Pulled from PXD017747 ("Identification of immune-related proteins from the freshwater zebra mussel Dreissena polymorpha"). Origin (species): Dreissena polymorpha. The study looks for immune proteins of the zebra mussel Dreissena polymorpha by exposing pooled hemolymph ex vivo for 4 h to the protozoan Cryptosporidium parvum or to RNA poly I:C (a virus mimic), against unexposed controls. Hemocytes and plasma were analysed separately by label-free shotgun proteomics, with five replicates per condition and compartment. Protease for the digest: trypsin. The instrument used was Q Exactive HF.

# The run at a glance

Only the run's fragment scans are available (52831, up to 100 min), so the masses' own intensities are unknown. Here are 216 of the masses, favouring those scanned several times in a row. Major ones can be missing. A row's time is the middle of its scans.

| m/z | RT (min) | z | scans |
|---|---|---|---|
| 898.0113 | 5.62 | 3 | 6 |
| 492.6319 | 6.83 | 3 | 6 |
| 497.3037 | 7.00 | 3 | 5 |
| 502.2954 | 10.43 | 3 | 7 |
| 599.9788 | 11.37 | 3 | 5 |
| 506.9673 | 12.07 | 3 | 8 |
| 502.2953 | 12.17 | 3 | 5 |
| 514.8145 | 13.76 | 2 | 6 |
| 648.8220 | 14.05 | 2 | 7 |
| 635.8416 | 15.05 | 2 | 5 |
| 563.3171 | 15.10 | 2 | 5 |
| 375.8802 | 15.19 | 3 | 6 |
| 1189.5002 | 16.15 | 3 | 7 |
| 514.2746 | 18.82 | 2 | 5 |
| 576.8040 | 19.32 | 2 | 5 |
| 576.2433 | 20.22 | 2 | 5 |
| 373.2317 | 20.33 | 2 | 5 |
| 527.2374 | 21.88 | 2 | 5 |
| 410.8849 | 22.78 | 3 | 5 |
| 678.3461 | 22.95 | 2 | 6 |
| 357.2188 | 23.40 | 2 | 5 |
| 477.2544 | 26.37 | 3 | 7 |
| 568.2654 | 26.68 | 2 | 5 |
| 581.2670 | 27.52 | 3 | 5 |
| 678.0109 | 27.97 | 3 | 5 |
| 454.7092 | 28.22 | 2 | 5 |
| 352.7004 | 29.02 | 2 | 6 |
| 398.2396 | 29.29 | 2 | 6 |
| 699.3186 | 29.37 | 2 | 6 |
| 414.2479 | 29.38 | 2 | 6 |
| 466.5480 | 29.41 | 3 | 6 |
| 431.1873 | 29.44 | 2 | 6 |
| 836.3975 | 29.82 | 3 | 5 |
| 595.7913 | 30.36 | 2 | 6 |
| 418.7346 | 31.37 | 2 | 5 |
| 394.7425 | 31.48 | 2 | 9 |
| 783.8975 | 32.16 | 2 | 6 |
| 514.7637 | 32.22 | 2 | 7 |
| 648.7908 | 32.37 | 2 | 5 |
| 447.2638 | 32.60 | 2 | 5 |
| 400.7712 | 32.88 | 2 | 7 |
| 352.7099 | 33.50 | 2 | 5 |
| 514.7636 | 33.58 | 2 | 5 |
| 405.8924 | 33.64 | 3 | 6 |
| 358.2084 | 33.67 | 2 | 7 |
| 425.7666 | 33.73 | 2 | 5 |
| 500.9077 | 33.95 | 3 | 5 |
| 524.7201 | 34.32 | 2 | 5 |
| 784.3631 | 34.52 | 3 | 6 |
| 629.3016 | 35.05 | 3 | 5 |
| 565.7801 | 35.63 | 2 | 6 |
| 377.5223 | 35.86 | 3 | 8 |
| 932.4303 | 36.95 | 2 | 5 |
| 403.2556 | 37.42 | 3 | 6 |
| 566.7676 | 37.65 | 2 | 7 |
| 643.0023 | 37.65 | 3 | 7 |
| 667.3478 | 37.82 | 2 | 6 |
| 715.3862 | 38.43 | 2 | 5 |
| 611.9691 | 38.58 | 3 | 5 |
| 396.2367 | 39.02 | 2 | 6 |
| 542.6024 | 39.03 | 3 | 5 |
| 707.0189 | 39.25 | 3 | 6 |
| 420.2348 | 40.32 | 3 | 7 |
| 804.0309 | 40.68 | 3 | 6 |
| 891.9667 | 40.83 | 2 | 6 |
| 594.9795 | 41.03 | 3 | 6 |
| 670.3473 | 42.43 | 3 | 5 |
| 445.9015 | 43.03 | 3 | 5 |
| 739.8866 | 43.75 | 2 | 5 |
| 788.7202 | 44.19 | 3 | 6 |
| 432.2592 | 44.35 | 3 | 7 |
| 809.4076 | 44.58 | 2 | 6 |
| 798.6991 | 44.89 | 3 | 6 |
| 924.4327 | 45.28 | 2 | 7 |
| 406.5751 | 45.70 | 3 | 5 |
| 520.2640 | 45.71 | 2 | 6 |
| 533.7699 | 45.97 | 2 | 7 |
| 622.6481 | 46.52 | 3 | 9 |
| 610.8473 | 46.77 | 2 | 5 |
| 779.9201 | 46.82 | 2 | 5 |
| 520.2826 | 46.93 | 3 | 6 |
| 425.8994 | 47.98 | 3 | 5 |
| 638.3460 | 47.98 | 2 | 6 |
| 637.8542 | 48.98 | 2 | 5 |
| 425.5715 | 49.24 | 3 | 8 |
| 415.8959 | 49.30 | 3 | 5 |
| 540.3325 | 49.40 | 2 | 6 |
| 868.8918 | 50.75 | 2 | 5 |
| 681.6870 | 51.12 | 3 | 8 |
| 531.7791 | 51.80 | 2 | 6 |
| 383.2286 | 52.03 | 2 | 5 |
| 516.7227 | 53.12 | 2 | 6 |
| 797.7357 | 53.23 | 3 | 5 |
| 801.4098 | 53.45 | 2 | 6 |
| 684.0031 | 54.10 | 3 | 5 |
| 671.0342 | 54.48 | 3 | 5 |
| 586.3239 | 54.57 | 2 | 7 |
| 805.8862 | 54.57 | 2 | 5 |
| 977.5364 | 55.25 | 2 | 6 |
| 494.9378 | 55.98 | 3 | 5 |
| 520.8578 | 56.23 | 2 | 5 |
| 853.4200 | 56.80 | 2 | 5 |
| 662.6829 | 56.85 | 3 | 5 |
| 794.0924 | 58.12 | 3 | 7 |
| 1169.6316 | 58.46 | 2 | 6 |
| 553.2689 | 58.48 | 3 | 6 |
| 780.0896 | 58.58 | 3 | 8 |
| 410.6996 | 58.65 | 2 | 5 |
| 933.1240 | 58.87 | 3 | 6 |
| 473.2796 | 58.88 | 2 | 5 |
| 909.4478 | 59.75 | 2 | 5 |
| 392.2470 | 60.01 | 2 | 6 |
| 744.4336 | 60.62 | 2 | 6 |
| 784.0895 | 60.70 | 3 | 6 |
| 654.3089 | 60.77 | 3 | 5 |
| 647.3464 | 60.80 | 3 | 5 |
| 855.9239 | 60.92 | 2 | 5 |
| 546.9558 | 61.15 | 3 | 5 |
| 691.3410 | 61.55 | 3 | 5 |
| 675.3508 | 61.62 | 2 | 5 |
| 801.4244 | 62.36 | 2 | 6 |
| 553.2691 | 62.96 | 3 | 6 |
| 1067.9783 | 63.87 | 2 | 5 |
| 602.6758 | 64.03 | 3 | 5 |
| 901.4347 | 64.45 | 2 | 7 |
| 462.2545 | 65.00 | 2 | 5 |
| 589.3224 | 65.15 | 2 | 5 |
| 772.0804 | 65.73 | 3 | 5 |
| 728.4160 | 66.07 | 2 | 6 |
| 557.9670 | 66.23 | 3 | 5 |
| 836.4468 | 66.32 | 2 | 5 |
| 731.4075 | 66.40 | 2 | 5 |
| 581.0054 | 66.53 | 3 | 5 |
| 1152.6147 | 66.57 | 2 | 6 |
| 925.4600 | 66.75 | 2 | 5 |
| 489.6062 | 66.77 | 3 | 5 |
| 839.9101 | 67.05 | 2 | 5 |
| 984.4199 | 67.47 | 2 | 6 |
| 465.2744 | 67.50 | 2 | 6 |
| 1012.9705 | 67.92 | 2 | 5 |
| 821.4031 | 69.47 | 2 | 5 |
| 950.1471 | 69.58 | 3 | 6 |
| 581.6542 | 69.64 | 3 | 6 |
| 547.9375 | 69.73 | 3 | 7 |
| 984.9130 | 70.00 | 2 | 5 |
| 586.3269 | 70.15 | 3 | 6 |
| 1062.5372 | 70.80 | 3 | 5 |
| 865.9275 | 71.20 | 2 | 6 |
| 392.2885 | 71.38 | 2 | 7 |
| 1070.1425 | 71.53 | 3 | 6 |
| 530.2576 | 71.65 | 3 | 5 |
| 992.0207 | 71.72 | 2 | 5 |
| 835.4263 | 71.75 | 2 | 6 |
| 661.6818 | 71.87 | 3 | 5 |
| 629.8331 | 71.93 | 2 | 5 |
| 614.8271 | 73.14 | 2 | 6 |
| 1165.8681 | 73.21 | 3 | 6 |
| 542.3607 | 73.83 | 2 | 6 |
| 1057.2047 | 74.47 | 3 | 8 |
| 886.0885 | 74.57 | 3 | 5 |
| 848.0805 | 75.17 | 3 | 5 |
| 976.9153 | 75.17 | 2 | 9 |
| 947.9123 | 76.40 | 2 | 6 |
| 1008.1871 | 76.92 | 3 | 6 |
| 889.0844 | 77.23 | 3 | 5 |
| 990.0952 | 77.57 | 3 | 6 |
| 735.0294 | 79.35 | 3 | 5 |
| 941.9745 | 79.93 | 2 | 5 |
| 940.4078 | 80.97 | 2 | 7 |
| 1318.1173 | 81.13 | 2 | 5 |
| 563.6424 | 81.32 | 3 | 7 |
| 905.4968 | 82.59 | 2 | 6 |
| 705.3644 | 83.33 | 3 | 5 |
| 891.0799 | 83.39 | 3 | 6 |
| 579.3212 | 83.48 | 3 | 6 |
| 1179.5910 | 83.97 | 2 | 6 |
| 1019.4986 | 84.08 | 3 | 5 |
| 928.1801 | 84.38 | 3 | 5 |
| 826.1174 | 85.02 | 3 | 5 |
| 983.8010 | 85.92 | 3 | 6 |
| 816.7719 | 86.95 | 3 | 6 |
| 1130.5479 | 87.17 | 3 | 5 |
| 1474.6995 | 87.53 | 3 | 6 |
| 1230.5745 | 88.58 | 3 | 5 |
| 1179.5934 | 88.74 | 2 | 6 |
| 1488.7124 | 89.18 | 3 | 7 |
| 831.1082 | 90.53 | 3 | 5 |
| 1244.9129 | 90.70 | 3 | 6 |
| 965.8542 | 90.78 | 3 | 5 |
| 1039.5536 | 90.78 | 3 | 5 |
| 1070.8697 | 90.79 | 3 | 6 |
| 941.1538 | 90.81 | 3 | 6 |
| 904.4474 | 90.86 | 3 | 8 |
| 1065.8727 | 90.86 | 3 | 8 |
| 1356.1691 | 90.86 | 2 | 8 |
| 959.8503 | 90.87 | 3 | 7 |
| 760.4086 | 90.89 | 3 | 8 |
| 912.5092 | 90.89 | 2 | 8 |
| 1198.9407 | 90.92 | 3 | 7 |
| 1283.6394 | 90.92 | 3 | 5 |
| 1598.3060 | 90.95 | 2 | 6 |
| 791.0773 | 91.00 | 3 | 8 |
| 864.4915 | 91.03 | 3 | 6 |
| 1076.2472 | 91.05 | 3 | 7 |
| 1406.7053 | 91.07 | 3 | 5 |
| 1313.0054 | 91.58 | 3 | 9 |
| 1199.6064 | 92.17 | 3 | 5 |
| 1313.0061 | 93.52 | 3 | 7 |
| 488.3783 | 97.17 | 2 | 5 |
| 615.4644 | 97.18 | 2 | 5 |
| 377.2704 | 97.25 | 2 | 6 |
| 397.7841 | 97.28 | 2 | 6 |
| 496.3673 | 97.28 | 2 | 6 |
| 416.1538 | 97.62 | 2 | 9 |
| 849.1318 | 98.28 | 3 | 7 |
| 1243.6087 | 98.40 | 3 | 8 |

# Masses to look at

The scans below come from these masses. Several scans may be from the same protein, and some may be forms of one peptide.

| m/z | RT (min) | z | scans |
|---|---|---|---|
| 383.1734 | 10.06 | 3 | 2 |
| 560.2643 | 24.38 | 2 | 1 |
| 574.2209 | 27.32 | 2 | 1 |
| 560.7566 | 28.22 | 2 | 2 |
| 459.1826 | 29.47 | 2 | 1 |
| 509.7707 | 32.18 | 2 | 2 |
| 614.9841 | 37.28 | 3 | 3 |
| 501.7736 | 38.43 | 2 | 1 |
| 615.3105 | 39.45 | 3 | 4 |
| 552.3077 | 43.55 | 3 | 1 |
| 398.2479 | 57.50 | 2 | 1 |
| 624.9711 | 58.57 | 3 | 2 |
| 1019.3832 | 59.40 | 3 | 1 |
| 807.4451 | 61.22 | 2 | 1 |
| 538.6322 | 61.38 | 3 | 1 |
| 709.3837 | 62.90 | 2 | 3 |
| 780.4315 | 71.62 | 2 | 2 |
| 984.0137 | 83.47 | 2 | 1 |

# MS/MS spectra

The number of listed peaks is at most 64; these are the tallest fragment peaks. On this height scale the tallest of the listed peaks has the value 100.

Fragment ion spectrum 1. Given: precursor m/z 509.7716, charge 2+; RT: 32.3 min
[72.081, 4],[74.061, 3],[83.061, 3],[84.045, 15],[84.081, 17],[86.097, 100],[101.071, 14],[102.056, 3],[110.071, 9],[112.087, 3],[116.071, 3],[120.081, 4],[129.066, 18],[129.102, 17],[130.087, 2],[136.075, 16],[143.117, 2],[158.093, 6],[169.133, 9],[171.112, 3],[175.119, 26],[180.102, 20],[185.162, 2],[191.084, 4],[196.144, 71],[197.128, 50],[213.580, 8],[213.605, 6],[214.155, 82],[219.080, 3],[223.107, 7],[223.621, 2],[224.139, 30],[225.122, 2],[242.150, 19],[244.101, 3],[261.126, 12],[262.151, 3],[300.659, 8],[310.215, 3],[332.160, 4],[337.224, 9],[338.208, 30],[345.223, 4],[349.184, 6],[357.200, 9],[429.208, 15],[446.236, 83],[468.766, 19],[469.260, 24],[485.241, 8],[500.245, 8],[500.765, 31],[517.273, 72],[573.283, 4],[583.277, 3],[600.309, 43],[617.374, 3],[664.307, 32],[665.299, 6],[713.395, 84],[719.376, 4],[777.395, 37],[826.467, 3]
Peptide candidates:
- QILM(ox)APSSR [0.99]
From: Uncharacterized protein (DPMN_171593, A0A9D4E1G3)
Fragment ions: 84.045 [immonium Q-NH3] | 86.097 [immonium L/I] | 101.071 [a1] | 112.087 [immonium R-NH3] | 158.093 [y1-NH3] | 175.119 [y1] | 191.084 [int M(ox)A-CO] | 214.155 [a2] | 219.080 [int M(ox)A] | 223.621 [y4++] | 224.139 [b2-H2O] | 225.122 [b2-NH3] | 242.150 [b2] | 261.126 [int LM(ox)] | 262.151 [y2] | 332.160 [y3-NH3] | 337.224 [b3-H2O] | 338.208 [b3-NH3] | 349.184 [y3] | 429.208 [y4-NH3] | 446.236 [y4] | 485.241 [b4-NH3] | 500.245 [y5-NH3] | 500.765 [precursor-H2O++] | 517.273 [y5] | 600.309 [y6-CH4SO] | 664.307 [y6] | 713.395 [y7-CH4SO] | 777.395 [y7]

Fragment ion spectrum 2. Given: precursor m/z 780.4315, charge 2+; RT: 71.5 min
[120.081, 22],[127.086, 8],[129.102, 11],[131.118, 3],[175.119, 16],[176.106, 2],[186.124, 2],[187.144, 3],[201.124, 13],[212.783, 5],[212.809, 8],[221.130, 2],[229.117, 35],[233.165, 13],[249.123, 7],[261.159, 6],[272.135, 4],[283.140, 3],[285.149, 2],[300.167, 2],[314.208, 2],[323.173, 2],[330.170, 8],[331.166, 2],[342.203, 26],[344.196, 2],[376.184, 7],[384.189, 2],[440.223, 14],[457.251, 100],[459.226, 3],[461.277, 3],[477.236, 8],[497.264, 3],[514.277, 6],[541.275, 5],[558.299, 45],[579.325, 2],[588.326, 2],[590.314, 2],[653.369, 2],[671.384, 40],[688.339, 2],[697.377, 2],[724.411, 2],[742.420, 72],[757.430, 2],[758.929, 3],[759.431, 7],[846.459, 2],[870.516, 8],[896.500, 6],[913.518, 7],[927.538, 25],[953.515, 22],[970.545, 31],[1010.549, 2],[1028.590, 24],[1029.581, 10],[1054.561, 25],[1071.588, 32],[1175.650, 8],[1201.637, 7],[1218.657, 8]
Peptide candidates:
- LDLFTGK(carb)ALTPANR [0.90]
From: Uncharacterized protein (DPMN_171593, A0A9D4E1G3)
Fragment ions: 120.081 [immonium F] | 175.119 [y1] | 201.124 [a2] | 221.130 [int FT-CO] | 229.117 [b2] | 233.165 [int LF-CO] | 249.123 [int FT] | 261.159 [int LF] | 272.135 [y2-NH3] | 283.140 [int PAN] | 300.167 [int GK(carb)A] | 314.208 [a3] | 342.203 [b3] | 376.184 [int DLF] | 384.189 [int TPAN] | 440.223 [y4-NH3] | 457.251 [y4] | 477.236 [int DLFT] | 541.275 [y5-NH3] | 558.299 [y5] | 590.314 [b5] | 653.369 [y6-H2O] | 671.384 [y6] | 724.411 [y7-H2O] | 742.420 [y7] | 896.500 [y8-NH3] | 913.518 [y8] | 953.515 [y9-NH3] | 970.545 [y9] | 1054.561 [y10-NH3] | 1071.588 [y10] | 1201.637 [y11-NH3] | 1218.657 [y11]

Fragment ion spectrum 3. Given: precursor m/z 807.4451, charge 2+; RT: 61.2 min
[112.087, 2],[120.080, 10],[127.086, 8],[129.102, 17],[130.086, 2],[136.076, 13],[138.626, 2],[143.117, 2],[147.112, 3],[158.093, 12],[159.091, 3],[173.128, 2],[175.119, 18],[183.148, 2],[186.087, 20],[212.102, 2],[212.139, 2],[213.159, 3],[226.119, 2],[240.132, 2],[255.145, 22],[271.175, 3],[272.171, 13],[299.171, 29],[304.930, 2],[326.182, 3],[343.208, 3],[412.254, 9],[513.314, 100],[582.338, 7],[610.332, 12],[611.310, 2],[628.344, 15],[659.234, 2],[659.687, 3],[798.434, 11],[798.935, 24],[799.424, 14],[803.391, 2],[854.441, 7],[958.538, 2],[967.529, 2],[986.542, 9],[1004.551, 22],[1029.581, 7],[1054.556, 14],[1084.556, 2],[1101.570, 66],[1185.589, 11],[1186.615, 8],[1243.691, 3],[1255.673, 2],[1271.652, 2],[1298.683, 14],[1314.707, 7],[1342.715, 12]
Peptide candidates:
- NAILMSLSRN(deam)GLAPR [0.99]
From: Uncharacterized protein (DPMN_171593, A0A9D4E1G3)
Fragment ions: 112.087 [immonium R-NH3] | 158.093 [a2] | 175.119 [y1] | 186.087 [b2] | 255.145 [y2-NH3] | 271.175 [a3] | 272.171 [y2] | 299.171 [b3] | 326.182 [y3-NH3] | 343.208 [y3] | 412.254 [b4] | 513.314 [y5] | 611.310 [y6-NH3] | 628.344 [y6] | 798.434 [precursor-H2O++] | 798.935 [precursor-NH3++] | 854.441 [y8-NH3] | 967.529 [y9-NH3] | 986.542 [b9] | 1054.556 [y10-NH3] | 1101.570 [b10] | 1298.683 [y12-NH3] | 1342.715 [b13]

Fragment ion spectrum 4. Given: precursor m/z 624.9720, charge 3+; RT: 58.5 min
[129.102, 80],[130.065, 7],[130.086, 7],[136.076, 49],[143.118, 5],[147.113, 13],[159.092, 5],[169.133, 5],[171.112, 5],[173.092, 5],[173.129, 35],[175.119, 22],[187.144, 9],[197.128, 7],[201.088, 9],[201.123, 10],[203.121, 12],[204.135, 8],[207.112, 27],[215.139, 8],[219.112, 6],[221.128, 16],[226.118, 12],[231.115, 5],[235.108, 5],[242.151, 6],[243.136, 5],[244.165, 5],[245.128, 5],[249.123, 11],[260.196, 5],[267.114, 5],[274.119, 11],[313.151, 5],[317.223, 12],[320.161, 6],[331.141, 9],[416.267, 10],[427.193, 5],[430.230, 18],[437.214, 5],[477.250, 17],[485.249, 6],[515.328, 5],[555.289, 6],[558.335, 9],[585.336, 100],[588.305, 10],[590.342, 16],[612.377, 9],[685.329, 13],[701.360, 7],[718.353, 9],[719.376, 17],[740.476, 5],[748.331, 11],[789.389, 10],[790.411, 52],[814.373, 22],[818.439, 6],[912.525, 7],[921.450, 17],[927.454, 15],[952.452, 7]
Peptide candidates:
- SFKPQSNYMAELC(cam)GLK [0.99]
From: Uncharacterized protein (DPMN_171593, A0A9D4E1G3)
Fragment ions: 129.102 [y1-H2O] | 130.086 [y1-NH3] | 136.076 [immonium Y] | 147.113 [y1] | 207.112 [a2] | 235.108 [b2] | 260.196 [y2] | 313.151 [int PQS] | 317.223 [y3] | 331.141 [int LC(cam)G] | 427.193 [int PQSN] | 477.250 [y4] | 588.305 [b5] | 701.360 [y6-H2O] | 719.376 [y6] | 789.389 [b7] | 790.411 [y7] | 921.450 [y8] | 952.452 [b8]

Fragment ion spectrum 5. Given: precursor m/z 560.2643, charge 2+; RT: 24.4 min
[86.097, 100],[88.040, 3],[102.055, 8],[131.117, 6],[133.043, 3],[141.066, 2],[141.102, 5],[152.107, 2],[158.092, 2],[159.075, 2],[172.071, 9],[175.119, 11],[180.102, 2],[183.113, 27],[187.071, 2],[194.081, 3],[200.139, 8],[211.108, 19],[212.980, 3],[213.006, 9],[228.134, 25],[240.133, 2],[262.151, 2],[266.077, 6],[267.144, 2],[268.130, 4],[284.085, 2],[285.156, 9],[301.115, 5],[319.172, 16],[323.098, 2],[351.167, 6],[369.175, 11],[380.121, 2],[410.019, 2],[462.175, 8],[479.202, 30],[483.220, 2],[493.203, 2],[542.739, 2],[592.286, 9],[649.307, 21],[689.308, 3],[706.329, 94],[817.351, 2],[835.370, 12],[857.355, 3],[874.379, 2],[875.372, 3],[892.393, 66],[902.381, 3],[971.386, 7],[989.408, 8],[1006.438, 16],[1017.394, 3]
Peptide candidates:
- LNGEGGLC(cam)GSR [0.99]
From: Uncharacterized protein (DPMN_171593, A0A9D4E1G3)
Fragment ions: 86.097 [immonium L/I] | 102.055 [immonium E] | 133.043 [immonium C(cam)] | 158.092 [y1-NH3] | 159.075 [int GE-CO] | 172.071 [int NG] | 175.119 [y1] | 187.071 [int GE] | 200.139 [a2] | 211.108 [b2-NH3] | 228.134 [b2] | 262.151 [y2] | 267.144 [b3-H2O] | 268.130 [b3-NH3] | 285.156 [b3] | 301.115 [int NGE] | 319.172 [y3] | 462.175 [y4-NH3] | 479.202 [y4] | 592.286 [y5] | 649.307 [y6] | 689.308 [y7-NH3] | 706.329 [y7] | 835.370 [y8] | 874.379 [y9-H2O] | 875.372 [y9-NH3] | 892.393 [y9] | 989.408 [y10-NH3] | 1006.438 [y10]

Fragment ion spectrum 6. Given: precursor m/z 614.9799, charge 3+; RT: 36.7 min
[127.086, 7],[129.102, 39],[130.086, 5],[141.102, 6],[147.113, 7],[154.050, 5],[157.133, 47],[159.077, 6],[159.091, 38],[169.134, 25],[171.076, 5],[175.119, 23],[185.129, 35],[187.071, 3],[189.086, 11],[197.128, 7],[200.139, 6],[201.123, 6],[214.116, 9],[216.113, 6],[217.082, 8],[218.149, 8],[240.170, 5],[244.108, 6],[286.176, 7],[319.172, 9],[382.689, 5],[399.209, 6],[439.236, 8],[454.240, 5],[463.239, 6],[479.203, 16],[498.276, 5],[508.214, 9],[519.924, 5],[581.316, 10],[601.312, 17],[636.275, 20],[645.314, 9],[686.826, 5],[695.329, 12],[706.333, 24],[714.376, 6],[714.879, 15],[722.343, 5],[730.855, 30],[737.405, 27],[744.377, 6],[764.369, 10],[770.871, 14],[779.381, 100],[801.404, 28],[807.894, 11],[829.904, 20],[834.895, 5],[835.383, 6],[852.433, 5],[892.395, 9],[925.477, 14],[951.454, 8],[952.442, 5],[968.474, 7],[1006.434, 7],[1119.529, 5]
Compared with scan 5, this peptide measures about 723.40 Da heavier. Recurring here: that scan's y1, y3, y4, y7, y9 and y10.
Peptide candidates:
- ALTPANRLNGEGGLC(cam)GSR [0.99]
From: Uncharacterized protein (DPMN_171593, A0A9D4E1G3)
Fragment ions: 157.133 [a2] | 175.119 [y1] | 185.129 [b2] | 286.176 [b3] | 319.172 [y3] | 479.203 [y4] | 519.924 [y15+++] | 686.826 [y13-NH3++] | 695.329 [y13++] | 706.333 [y7] | 722.343 [y14-NH3++] | 730.855 [y14++] | 770.871 [y15-NH3++] | 779.381 [y15++] | 829.904 [y16++] | 892.395 [y9] | 1006.434 [y10] | 1119.529 [y11]
Likely also present: DAGWGVM(ox)VSHR, 2+, precursor 615.79. Ions: 187.071 [b2] | 399.209 [y3] | 498.276 [y4] | 645.314 [y5] | 744.377 [y6] | 801.404 [y7]

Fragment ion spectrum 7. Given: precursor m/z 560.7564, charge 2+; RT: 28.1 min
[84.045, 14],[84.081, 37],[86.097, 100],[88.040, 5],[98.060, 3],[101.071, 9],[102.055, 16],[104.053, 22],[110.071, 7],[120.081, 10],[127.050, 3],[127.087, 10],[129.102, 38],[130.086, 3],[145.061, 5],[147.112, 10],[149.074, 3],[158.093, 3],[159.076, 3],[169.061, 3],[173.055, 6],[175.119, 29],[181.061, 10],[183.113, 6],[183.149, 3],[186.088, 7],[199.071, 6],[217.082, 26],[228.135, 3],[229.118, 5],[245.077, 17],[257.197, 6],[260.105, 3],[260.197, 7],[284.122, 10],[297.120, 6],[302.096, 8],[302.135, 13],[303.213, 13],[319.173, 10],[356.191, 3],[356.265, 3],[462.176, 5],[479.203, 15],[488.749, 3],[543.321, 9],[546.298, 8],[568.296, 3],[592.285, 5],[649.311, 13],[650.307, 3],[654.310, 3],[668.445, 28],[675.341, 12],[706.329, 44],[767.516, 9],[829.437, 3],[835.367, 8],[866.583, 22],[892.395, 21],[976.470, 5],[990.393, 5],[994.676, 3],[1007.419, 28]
Compared with scan 5, the neutral mass is about 0.98 Da heavier. Recurring here: scan 5's y1, y3, y4, y5, y6, y7, y8 and y9. Shifted by that mass: that scan's b2 to 229.118, y10 to 1007.419.
Peptide candidates:
- LN(deam)GEGGLC(cam)GSR [0.99]
From: Uncharacterized protein (DPMN_171593, A0A9D4E1G3)
Fragment ions: 84.045 [immonium E-H2O] | 86.097 [immonium L/I] | 102.055 [immonium E] | 158.093 [y1-NH3] | 175.119 [y1] | 228.135 [int GGL] | 229.118 [b2] | 302.096 [int N(deam)GE] | 319.173 [y3] | 462.176 [y4-NH3] | 479.203 [y4] | 592.285 [y5] | 649.311 [y6] | 706.329 [y7] | 835.367 [y8] | 892.395 [y9] | 990.393 [y10-NH3] | 1007.419 [y10]

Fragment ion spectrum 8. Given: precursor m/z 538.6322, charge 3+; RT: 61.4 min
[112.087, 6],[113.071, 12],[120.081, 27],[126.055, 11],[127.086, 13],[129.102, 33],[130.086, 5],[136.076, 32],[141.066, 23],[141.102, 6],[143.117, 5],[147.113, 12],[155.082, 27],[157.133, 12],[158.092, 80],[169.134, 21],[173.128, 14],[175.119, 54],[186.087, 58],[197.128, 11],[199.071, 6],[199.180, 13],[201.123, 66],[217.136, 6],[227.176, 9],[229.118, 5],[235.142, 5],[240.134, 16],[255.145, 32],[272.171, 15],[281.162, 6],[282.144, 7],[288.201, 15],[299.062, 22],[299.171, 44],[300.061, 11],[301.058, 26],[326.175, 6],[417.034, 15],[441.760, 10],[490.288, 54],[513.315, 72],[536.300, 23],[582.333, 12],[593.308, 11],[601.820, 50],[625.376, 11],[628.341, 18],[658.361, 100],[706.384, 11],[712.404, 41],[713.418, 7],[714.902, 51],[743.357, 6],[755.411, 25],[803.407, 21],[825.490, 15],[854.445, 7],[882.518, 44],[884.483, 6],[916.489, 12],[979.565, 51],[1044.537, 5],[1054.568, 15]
The same neutral mass as scan 3, in a different charge state and at about the same time. The peaks in common include that scan's b2, b3, y1, y2, y5 and y6.
Peptide candidates:
- NAILMSLSRN(deam)GLAPR [0.99]
From: Uncharacterized protein (DPMN_171593, A0A9D4E1G3)
Fragment ions: 112.087 [immonium R-NH3] | 158.092 [a2] | 173.128 [int SL-CO] | 175.119 [y1] | 186.087 [b2] | 199.180 [int IL-CO] | 201.123 [int SL] | 227.176 [int IL] | 255.145 [y2-NH3] | 272.171 [y2] | 281.162 [b3-H2O] | 282.144 [b3-NH3] | 299.171 [b3] | 513.315 [y5] | 536.300 [y10++] | 593.308 [y11-NH3++] | 601.820 [y11++] | 628.341 [y6] | 658.361 [y12++] | 706.384 [y13-NH3++] | 714.902 [y13++] | 854.445 [y8-NH3] | 1054.568 [y10-NH3]

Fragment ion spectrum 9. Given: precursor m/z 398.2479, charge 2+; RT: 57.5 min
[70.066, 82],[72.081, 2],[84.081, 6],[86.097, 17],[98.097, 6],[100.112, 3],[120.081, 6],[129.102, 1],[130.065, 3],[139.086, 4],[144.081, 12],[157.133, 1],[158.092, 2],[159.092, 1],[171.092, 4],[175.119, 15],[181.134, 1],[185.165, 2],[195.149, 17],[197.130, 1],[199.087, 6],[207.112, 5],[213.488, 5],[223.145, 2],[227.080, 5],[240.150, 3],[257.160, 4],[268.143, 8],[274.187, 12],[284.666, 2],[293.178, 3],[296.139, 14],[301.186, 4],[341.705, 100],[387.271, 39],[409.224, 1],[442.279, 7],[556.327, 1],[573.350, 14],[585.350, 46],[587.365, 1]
Peptide candidates: no peptide assigned

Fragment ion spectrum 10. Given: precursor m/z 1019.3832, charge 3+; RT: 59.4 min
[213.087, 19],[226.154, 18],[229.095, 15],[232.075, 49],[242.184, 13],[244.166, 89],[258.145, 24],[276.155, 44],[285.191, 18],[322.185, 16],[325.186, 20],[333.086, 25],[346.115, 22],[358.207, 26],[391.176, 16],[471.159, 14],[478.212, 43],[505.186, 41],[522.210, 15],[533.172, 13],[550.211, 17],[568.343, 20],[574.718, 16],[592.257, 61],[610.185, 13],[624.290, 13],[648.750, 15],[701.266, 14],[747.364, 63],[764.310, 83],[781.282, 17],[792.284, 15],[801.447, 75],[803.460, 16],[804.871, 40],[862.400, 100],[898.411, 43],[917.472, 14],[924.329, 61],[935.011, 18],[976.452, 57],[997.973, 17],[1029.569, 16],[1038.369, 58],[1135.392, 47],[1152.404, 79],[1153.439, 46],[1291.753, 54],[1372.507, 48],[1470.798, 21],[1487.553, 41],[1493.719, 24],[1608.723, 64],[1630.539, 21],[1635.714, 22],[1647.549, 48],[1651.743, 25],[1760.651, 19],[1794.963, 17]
Peptide candidates:
- C(cam)ANGFC(cam)VQNNMLC(cam)DGYNNC(cam)GDNSDEK [0.99]
From: Uncharacterized protein (DPMN_171593, A0A9D4E1G3)
Fragment ions: 229.095 [int NN] | 232.075 [b2] | 258.145 [y2-H2O] | 276.155 [y2] | 333.086 [int C(cam)DG] | 346.115 [b3] | 391.176 [y3] | 478.212 [y4] | 522.210 [a5] | 533.172 [b5-NH3] | 550.211 [b5] | 592.257 [y5] | 764.310 [y7] | 792.284 [b7-NH3] | 924.329 [y8] | 1038.369 [y9] | 1135.392 [y10-NH3] | 1152.404 [y10] | 1372.507 [y12] | 1487.553 [y13] | 1630.539 [y14-NH3] | 1647.549 [y14] | 1760.651 [y15]

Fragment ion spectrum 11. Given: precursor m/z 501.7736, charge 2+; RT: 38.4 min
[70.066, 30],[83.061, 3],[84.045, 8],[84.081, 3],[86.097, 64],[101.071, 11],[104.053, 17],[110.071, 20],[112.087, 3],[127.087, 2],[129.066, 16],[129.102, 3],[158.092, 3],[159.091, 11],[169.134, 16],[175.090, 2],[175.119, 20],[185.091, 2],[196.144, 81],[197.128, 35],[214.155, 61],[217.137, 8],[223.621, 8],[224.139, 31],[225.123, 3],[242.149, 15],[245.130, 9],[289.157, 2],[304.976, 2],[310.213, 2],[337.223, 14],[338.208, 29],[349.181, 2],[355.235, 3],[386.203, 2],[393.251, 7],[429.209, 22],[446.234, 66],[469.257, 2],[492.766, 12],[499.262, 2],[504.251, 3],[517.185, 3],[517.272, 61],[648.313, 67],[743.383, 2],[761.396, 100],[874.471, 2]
Compared with scan 1, the neutral mass is about 16.00 Da lighter. Recurring here: scan 1's b2, y1, y3, y4, y4++ and y5. Moved by the same mass: that scan's y6 to 648.313, y7 to 761.396.
Peptide candidates:
- QILMAPSSR [0.99]
From: Uncharacterized protein (DPMN_171593, A0A9D4E1G3)
Fragment ions: 70.066 [immonium P] | 84.045 [immonium Q-NH3] | 86.097 [immonium L/I] | 101.071 [a1] | 104.053 [immonium M] | 112.087 [immonium R-NH3] | 158.092 [y1-NH3] | 175.119 [y1] | 185.091 [int PS] | 214.155 [a2] | 217.137 [int LM-CO] | 223.621 [y4++] | 224.139 [b2-H2O] | 225.123 [b2-NH3] | 242.149 [b2] | 245.130 [int LM] | 337.223 [b3-H2O] | 338.208 [b3-NH3] | 349.181 [y3] | 355.235 [b3] | 429.209 [y4-NH3] | 446.234 [y4] | 492.766 [precursor-H2O++] | 499.262 [y5-H2O] | 517.272 [y5] | 648.313 [y6] | 743.383 [y7-H2O] | 761.396 [y7]

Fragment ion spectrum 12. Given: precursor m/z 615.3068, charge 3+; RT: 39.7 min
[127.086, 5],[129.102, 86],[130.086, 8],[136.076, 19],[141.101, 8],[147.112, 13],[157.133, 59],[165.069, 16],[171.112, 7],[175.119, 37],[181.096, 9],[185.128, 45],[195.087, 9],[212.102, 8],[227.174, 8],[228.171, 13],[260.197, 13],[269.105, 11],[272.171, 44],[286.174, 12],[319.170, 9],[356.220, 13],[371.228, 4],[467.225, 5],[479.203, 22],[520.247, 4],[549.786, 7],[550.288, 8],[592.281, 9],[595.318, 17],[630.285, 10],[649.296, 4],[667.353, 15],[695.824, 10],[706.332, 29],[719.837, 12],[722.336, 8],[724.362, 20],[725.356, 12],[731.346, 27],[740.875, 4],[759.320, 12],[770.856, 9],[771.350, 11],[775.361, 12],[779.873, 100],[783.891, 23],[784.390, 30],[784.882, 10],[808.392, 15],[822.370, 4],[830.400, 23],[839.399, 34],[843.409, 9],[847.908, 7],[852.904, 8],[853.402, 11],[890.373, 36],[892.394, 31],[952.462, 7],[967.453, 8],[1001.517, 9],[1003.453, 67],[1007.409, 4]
Relative to scan 6, the neutral mass is about 0.98 Da heavier. Shared peaks include scan 6's b2, b3, y1, y3, y4, y7 and y9. Moved by the same mass, divided by the ion's charge: that scan's y10 to 1007.409, y13++ to 695.824, y14++ to 731.346, y15++ to 779.873, y15+++ to 520.247.
Peptide candidates:
- ALTPANRLN(deam)GEGGLC(cam)GSR [0.95]
From: Uncharacterized protein (DPMN_171593, A0A9D4E1G3)
Fragment ions: 157.133 [a2] | 171.112 [int GL] | 175.119 [y1] | 185.128 [b2] | 286.174 [b3] | 319.170 [y3] | 479.203 [y4] | 520.247 [y15+++] | 550.288 [b6-H2O] | 592.281 [y5] | 630.285 [y12-NH3++] | 649.296 [y6] | 667.353 [int PANRLN(deam)] | 695.824 [y13++] | 706.332 [y7] | 722.336 [y14-H2O++] | 731.346 [y14++] | 770.856 [y15-H2O++] | 771.350 [y15-NH3++] | 779.873 [y15++] | 830.400 [y16++] | 892.394 [y9] | 1007.409 [y10]

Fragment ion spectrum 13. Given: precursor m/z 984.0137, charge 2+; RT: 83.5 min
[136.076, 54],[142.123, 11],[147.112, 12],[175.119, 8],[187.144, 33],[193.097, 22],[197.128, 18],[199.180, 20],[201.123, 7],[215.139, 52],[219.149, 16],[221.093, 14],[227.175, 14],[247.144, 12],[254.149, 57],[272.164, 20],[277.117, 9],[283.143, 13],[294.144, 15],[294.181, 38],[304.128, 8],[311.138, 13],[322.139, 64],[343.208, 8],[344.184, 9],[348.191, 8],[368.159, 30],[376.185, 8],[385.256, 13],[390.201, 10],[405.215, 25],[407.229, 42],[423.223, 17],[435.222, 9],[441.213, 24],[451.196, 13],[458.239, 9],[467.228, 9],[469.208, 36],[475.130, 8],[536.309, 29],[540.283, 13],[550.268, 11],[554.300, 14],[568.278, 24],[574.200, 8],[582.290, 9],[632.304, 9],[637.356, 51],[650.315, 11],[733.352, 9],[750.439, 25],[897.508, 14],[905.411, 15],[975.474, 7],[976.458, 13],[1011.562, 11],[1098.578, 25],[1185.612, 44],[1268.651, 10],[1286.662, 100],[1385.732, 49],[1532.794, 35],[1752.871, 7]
Peptide candidates:
- ITGYFVTSSNFLTLEFK [0.99]
From: Uncharacterized protein (DPMN_171593, A0A9D4E1G3)
Fragment ions: 136.076 [immonium Y] | 147.112 [y1] | 187.144 [a2] | 193.097 [int GY-CO] | 197.128 [b2-H2O] | 201.123 [int VT] | 215.139 [b2] | 219.149 [int FV-CO] | 221.093 [int GY] | 247.144 [int FV] | 254.149 [b3-H2O] | 272.164 [b3] | 277.117 [int EF] | 283.143 [int YF-CO] | 294.181 [y2] | 304.128 [int TGY-H2O] | 311.138 [int YF] | 322.139 [int TGY] | 344.184 [int TLE] | 348.191 [int FVT] | 368.159 [int GYF] | 390.201 [int LEF] | 405.215 [y3-H2O] | 407.229 [a4] | 423.223 [y3] | 435.222 [b4] | 467.228 [int GYFV] | 469.208 [int TGYF] | 536.309 [y4] | 554.300 [a5] | 582.290 [b5] | 637.356 [y5] | 750.439 [y6] | 897.508 [y7] | 1011.562 [y8] | 1098.578 [y9] | 1185.612 [y10] | 1268.651 [y11-H2O] | 1286.662 [y11] | 1385.732 [y12] | 1532.794 [y13] | 1752.871 [y15]

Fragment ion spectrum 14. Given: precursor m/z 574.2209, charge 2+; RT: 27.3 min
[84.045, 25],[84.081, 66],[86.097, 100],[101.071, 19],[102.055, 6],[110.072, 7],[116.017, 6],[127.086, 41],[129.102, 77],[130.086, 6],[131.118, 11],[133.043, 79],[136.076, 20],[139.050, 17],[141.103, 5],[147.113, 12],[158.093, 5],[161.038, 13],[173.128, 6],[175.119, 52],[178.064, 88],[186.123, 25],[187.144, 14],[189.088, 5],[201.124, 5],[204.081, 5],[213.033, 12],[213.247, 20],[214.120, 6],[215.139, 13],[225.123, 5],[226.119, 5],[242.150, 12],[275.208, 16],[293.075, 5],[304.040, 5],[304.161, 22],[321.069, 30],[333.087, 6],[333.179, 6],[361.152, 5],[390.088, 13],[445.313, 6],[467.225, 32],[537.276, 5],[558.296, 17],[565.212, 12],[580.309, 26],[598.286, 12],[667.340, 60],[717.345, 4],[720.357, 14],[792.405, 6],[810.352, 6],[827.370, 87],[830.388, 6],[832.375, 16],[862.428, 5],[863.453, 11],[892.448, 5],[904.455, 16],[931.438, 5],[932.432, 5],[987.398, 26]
Peptide candidates:
- C(cam)C(cam)C(cam)SLYER [0.99]
From: Uncharacterized protein (DPMN_171593, A0A9D4E1G3)
Fragment ions: 84.045 [immonium E-H2O] | 86.097 [immonium L/I] | 102.055 [immonium E] | 133.043 [a1] | 136.076 [immonium Y] | 158.093 [y1-NH3] | 173.128 [int SL-CO] | 175.119 [y1] | 201.124 [int SL] | 293.075 [a2] | 304.161 [y2] | 321.069 [b2] | 361.152 [int C(cam)SL] | 467.225 [y3] | 565.212 [precursor-H2O++] | 580.309 [y4] | 667.340 [y5] | 810.352 [y6-NH3] | 827.370 [y6] | 987.398 [y7]

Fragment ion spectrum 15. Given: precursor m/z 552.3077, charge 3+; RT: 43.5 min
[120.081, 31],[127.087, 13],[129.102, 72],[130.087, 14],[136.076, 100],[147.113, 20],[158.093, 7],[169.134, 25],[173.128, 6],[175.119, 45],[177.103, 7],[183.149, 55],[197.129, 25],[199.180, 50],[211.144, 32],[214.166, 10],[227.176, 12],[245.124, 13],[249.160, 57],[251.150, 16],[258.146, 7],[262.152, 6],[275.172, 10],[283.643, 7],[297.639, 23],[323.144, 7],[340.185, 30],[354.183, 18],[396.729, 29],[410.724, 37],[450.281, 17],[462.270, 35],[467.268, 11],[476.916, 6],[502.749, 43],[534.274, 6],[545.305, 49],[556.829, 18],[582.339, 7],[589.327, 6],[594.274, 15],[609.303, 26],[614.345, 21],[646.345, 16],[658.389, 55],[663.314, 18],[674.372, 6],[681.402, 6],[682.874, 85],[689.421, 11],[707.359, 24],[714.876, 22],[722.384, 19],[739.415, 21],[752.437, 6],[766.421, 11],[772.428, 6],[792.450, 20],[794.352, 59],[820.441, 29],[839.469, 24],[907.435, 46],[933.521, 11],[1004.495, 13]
Peptide candidates:
- ILHDRNAILM(ox)SLSR [0.99]
From: Uncharacterized protein (DPMN_171593, A0A9D4E1G3)
Fragment ions: 158.093 [y1-NH3] | 175.119 [y1] | 199.180 [a2] | 227.176 [b2] | 245.124 [y2-NH3] | 262.152 [y2] | 410.724 [b7++] | 462.270 [y4] | 467.268 [b8++] | 476.916 [y12+++] | 545.305 [y5-CH4SO] | 609.303 [y5] | 614.345 [y11-CH4SO++] | 646.345 [y11++] | 658.389 [y6-CH4SO] | 682.874 [y12-CH4SO++] | 714.876 [y12++] | 722.384 [y6] | 792.450 [a7] | 820.441 [b7] | 933.521 [b8]

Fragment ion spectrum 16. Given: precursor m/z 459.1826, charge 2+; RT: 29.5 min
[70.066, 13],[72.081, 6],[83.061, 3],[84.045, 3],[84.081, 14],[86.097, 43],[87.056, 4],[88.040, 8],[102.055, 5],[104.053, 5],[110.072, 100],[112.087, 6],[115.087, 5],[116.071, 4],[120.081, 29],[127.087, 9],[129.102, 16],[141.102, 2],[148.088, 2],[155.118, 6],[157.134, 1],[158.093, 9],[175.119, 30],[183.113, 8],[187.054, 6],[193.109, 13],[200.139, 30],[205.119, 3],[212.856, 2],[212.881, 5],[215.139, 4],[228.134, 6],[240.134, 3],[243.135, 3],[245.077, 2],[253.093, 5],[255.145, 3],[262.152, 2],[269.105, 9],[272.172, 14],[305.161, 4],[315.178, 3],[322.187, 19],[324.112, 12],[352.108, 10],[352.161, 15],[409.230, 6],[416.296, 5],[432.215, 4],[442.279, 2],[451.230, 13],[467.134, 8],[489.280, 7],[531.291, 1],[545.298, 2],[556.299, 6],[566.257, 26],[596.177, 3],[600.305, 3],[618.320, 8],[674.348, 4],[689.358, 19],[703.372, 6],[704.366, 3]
Peptide candidates:
- C(pyrocam)AHDEFR [0.75]
From: Uncharacterized protein (DPMN_171593, A0A9D4E1G3), if the peptide is right
Fragment ions: 84.045 [immonium E-H2O] | 88.040 [immonium D] | 102.055 [immonium E] | 110.072 [immonium H] | 112.087 [immonium R-NH3] | 120.081 [immonium F] | 158.093 [y1-NH3] | 175.119 [y1] | 187.054 [a2] | 245.077 [int DE] | 253.093 [int HD] | 305.161 [y2-NH3] | 322.187 [y2] | 324.112 [a3] | 352.108 [b3] | 352.161 [y5++] | 451.230 [y3] | 467.134 [b4] | 566.257 [y4] | 596.177 [b5]

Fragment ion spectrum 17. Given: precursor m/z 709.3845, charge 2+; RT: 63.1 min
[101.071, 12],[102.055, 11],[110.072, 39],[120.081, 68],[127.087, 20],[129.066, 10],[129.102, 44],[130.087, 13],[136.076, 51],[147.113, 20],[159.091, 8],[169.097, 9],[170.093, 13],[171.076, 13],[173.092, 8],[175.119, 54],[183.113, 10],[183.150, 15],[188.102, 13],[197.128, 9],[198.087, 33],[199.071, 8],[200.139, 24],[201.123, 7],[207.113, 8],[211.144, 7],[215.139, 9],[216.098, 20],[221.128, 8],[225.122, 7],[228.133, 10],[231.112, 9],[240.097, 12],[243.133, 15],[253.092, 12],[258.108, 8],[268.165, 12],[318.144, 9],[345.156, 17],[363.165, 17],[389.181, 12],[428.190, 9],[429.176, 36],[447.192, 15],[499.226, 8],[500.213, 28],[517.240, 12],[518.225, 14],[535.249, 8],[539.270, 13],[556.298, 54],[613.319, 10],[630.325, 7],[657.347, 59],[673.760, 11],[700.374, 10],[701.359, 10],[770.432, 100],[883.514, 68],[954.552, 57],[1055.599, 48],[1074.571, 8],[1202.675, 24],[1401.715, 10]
Peptide candidates:
- QSFTAIITPFHR [0.99]
From: Uncharacterized protein (DPMN_171593, A0A9D4E1G3)
Fragment ions: 101.071 [a1] | 110.072 [immonium H] | 120.081 [immonium F] | 173.092 [int TA] | 175.119 [y1] | 188.102 [a2] | 197.128 [int IT-H2O] | 198.087 [b2-H2O] | 199.071 [b2-NH3] | 215.139 [int IT] | 216.098 [b2] | 345.156 [b3-H2O] | 363.165 [b3] | 447.192 [b4-NH3] | 517.240 [b5-H2O] | 518.225 [b5-NH3] | 535.249 [b5] | 539.270 [y4-NH3] | 556.298 [y4] | 613.319 [b11-H2O++] | 630.325 [b6-H2O] | 657.347 [y5] | 700.374 [precursor-H2O++] | 770.432 [y6] | 883.514 [y7] | 954.552 [y8] | 1055.599 [y9] | 1202.675 [y10]

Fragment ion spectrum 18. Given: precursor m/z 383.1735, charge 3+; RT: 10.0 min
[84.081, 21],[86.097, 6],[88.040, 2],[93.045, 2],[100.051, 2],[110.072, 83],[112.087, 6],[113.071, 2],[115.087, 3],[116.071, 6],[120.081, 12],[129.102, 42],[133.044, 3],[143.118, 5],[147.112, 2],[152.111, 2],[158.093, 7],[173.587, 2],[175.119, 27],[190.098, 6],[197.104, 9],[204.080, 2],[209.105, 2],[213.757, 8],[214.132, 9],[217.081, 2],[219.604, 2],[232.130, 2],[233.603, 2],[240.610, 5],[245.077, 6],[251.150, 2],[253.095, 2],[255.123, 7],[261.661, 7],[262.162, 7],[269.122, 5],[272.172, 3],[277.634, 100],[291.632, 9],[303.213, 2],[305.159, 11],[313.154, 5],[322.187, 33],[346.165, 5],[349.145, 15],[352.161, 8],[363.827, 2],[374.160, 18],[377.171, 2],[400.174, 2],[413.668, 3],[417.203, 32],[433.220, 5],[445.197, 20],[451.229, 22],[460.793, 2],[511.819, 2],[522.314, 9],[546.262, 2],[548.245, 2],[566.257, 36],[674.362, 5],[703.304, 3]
Peptide candidates:
- GRC(cam)AHDEFR [0.99]
From: Uncharacterized protein (DPMN_171593, A0A9D4E1G3)
Fragment ions: 88.040 [immonium D] | 110.072 [immonium H] | 112.087 [immonium R-NH3] | 120.081 [immonium F] | 133.044 [immonium C(cam)] | 158.093 [y1-NH3] | 175.119 [y1] | 197.104 [b2-NH3] | 209.105 [int AH] | 214.132 [b2] | 217.081 [int DE-CO] | 245.077 [int DE] | 253.095 [int HD] | 291.632 [b5++] | 305.159 [y2-NH3] | 322.187 [y2] | 346.165 [a3] | 349.145 [b6++] | 352.161 [y5++] | 374.160 [b3] | 377.171 [precursor-H2O+++] | 413.668 [b7++] | 417.203 [a4] | 433.220 [y3-H2O] | 445.197 [b4] | 451.229 [y3] | 548.245 [y4-H2O] | 566.257 [y4]

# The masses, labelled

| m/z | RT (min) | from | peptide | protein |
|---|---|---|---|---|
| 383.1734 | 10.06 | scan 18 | GRC(cam)AHDEFR | Uncharacterized protein (A0A9D4E1G3) |
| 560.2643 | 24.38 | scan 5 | LNGEGGLC(cam)GSR | Uncharacterized protein (A0A9D4E1G3) |
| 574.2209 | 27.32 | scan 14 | C(cam)C(cam)C(cam)SLYER | Uncharacterized protein (A0A9D4E1G3) |
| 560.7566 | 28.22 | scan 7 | LN(deam)GEGGLC(cam)GSR | Uncharacterized protein (A0A9D4E1G3) |
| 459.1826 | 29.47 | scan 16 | C(pyrocam)AHDEFR (uncertain) | Uncharacterized protein (A0A9D4E1G3), if the peptide is right |
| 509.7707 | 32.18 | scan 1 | QILM(ox)APSSR | Uncharacterized protein (A0A9D4E1G3) |
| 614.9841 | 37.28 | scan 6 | ALTPANRLNGEGGLC(cam)GSR | Uncharacterized protein (A0A9D4E1G3) |
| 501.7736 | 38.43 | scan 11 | QILMAPSSR | Uncharacterized protein (A0A9D4E1G3) |
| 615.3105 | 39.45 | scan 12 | ALTPANRLN(deam)GEGGLC(cam)GSR | Uncharacterized protein (A0A9D4E1G3) |
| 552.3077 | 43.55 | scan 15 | ILHDRNAILM(ox)SLSR | Uncharacterized protein (A0A9D4E1G3) |
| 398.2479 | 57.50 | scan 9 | unknown | - |
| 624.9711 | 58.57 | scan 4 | SFKPQSNYMAELC(cam)GLK | Uncharacterized protein (A0A9D4E1G3) |
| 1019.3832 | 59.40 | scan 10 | C(cam)ANGFC(cam)VQNNMLC(cam)DGYNNC(cam)GDNSDEK | Uncharacterized protein (A0A9D4E1G3) |
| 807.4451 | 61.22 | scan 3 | NAILMSLSRN(deam)GLAPR | Uncharacterized protein (A0A9D4E1G3) |
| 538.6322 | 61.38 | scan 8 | NAILMSLSRN(deam)GLAPR | Uncharacterized protein (A0A9D4E1G3) |
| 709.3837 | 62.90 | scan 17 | QSFTAIITPFHR | Uncharacterized protein (A0A9D4E1G3) |
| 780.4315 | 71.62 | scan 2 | LDLFTGK(carb)ALTPANR | Uncharacterized protein (A0A9D4E1G3) |
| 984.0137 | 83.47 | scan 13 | ITGYFVTSSNFLTLEFK | Uncharacterized protein (A0A9D4E1G3) |

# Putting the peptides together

- Scans 1, 2, 3, 4, 5, 6, 7, 8, 10, 11, 12, 13, 14, 15, 17 and 18: 12 peptides of Uncharacterized protein (DPMN_171593, A0A9D4E1G3). These scans cover residues 65-80, 82-101, 141-238 and 272-279 of its 280 residues. Scan 16 may belong here too.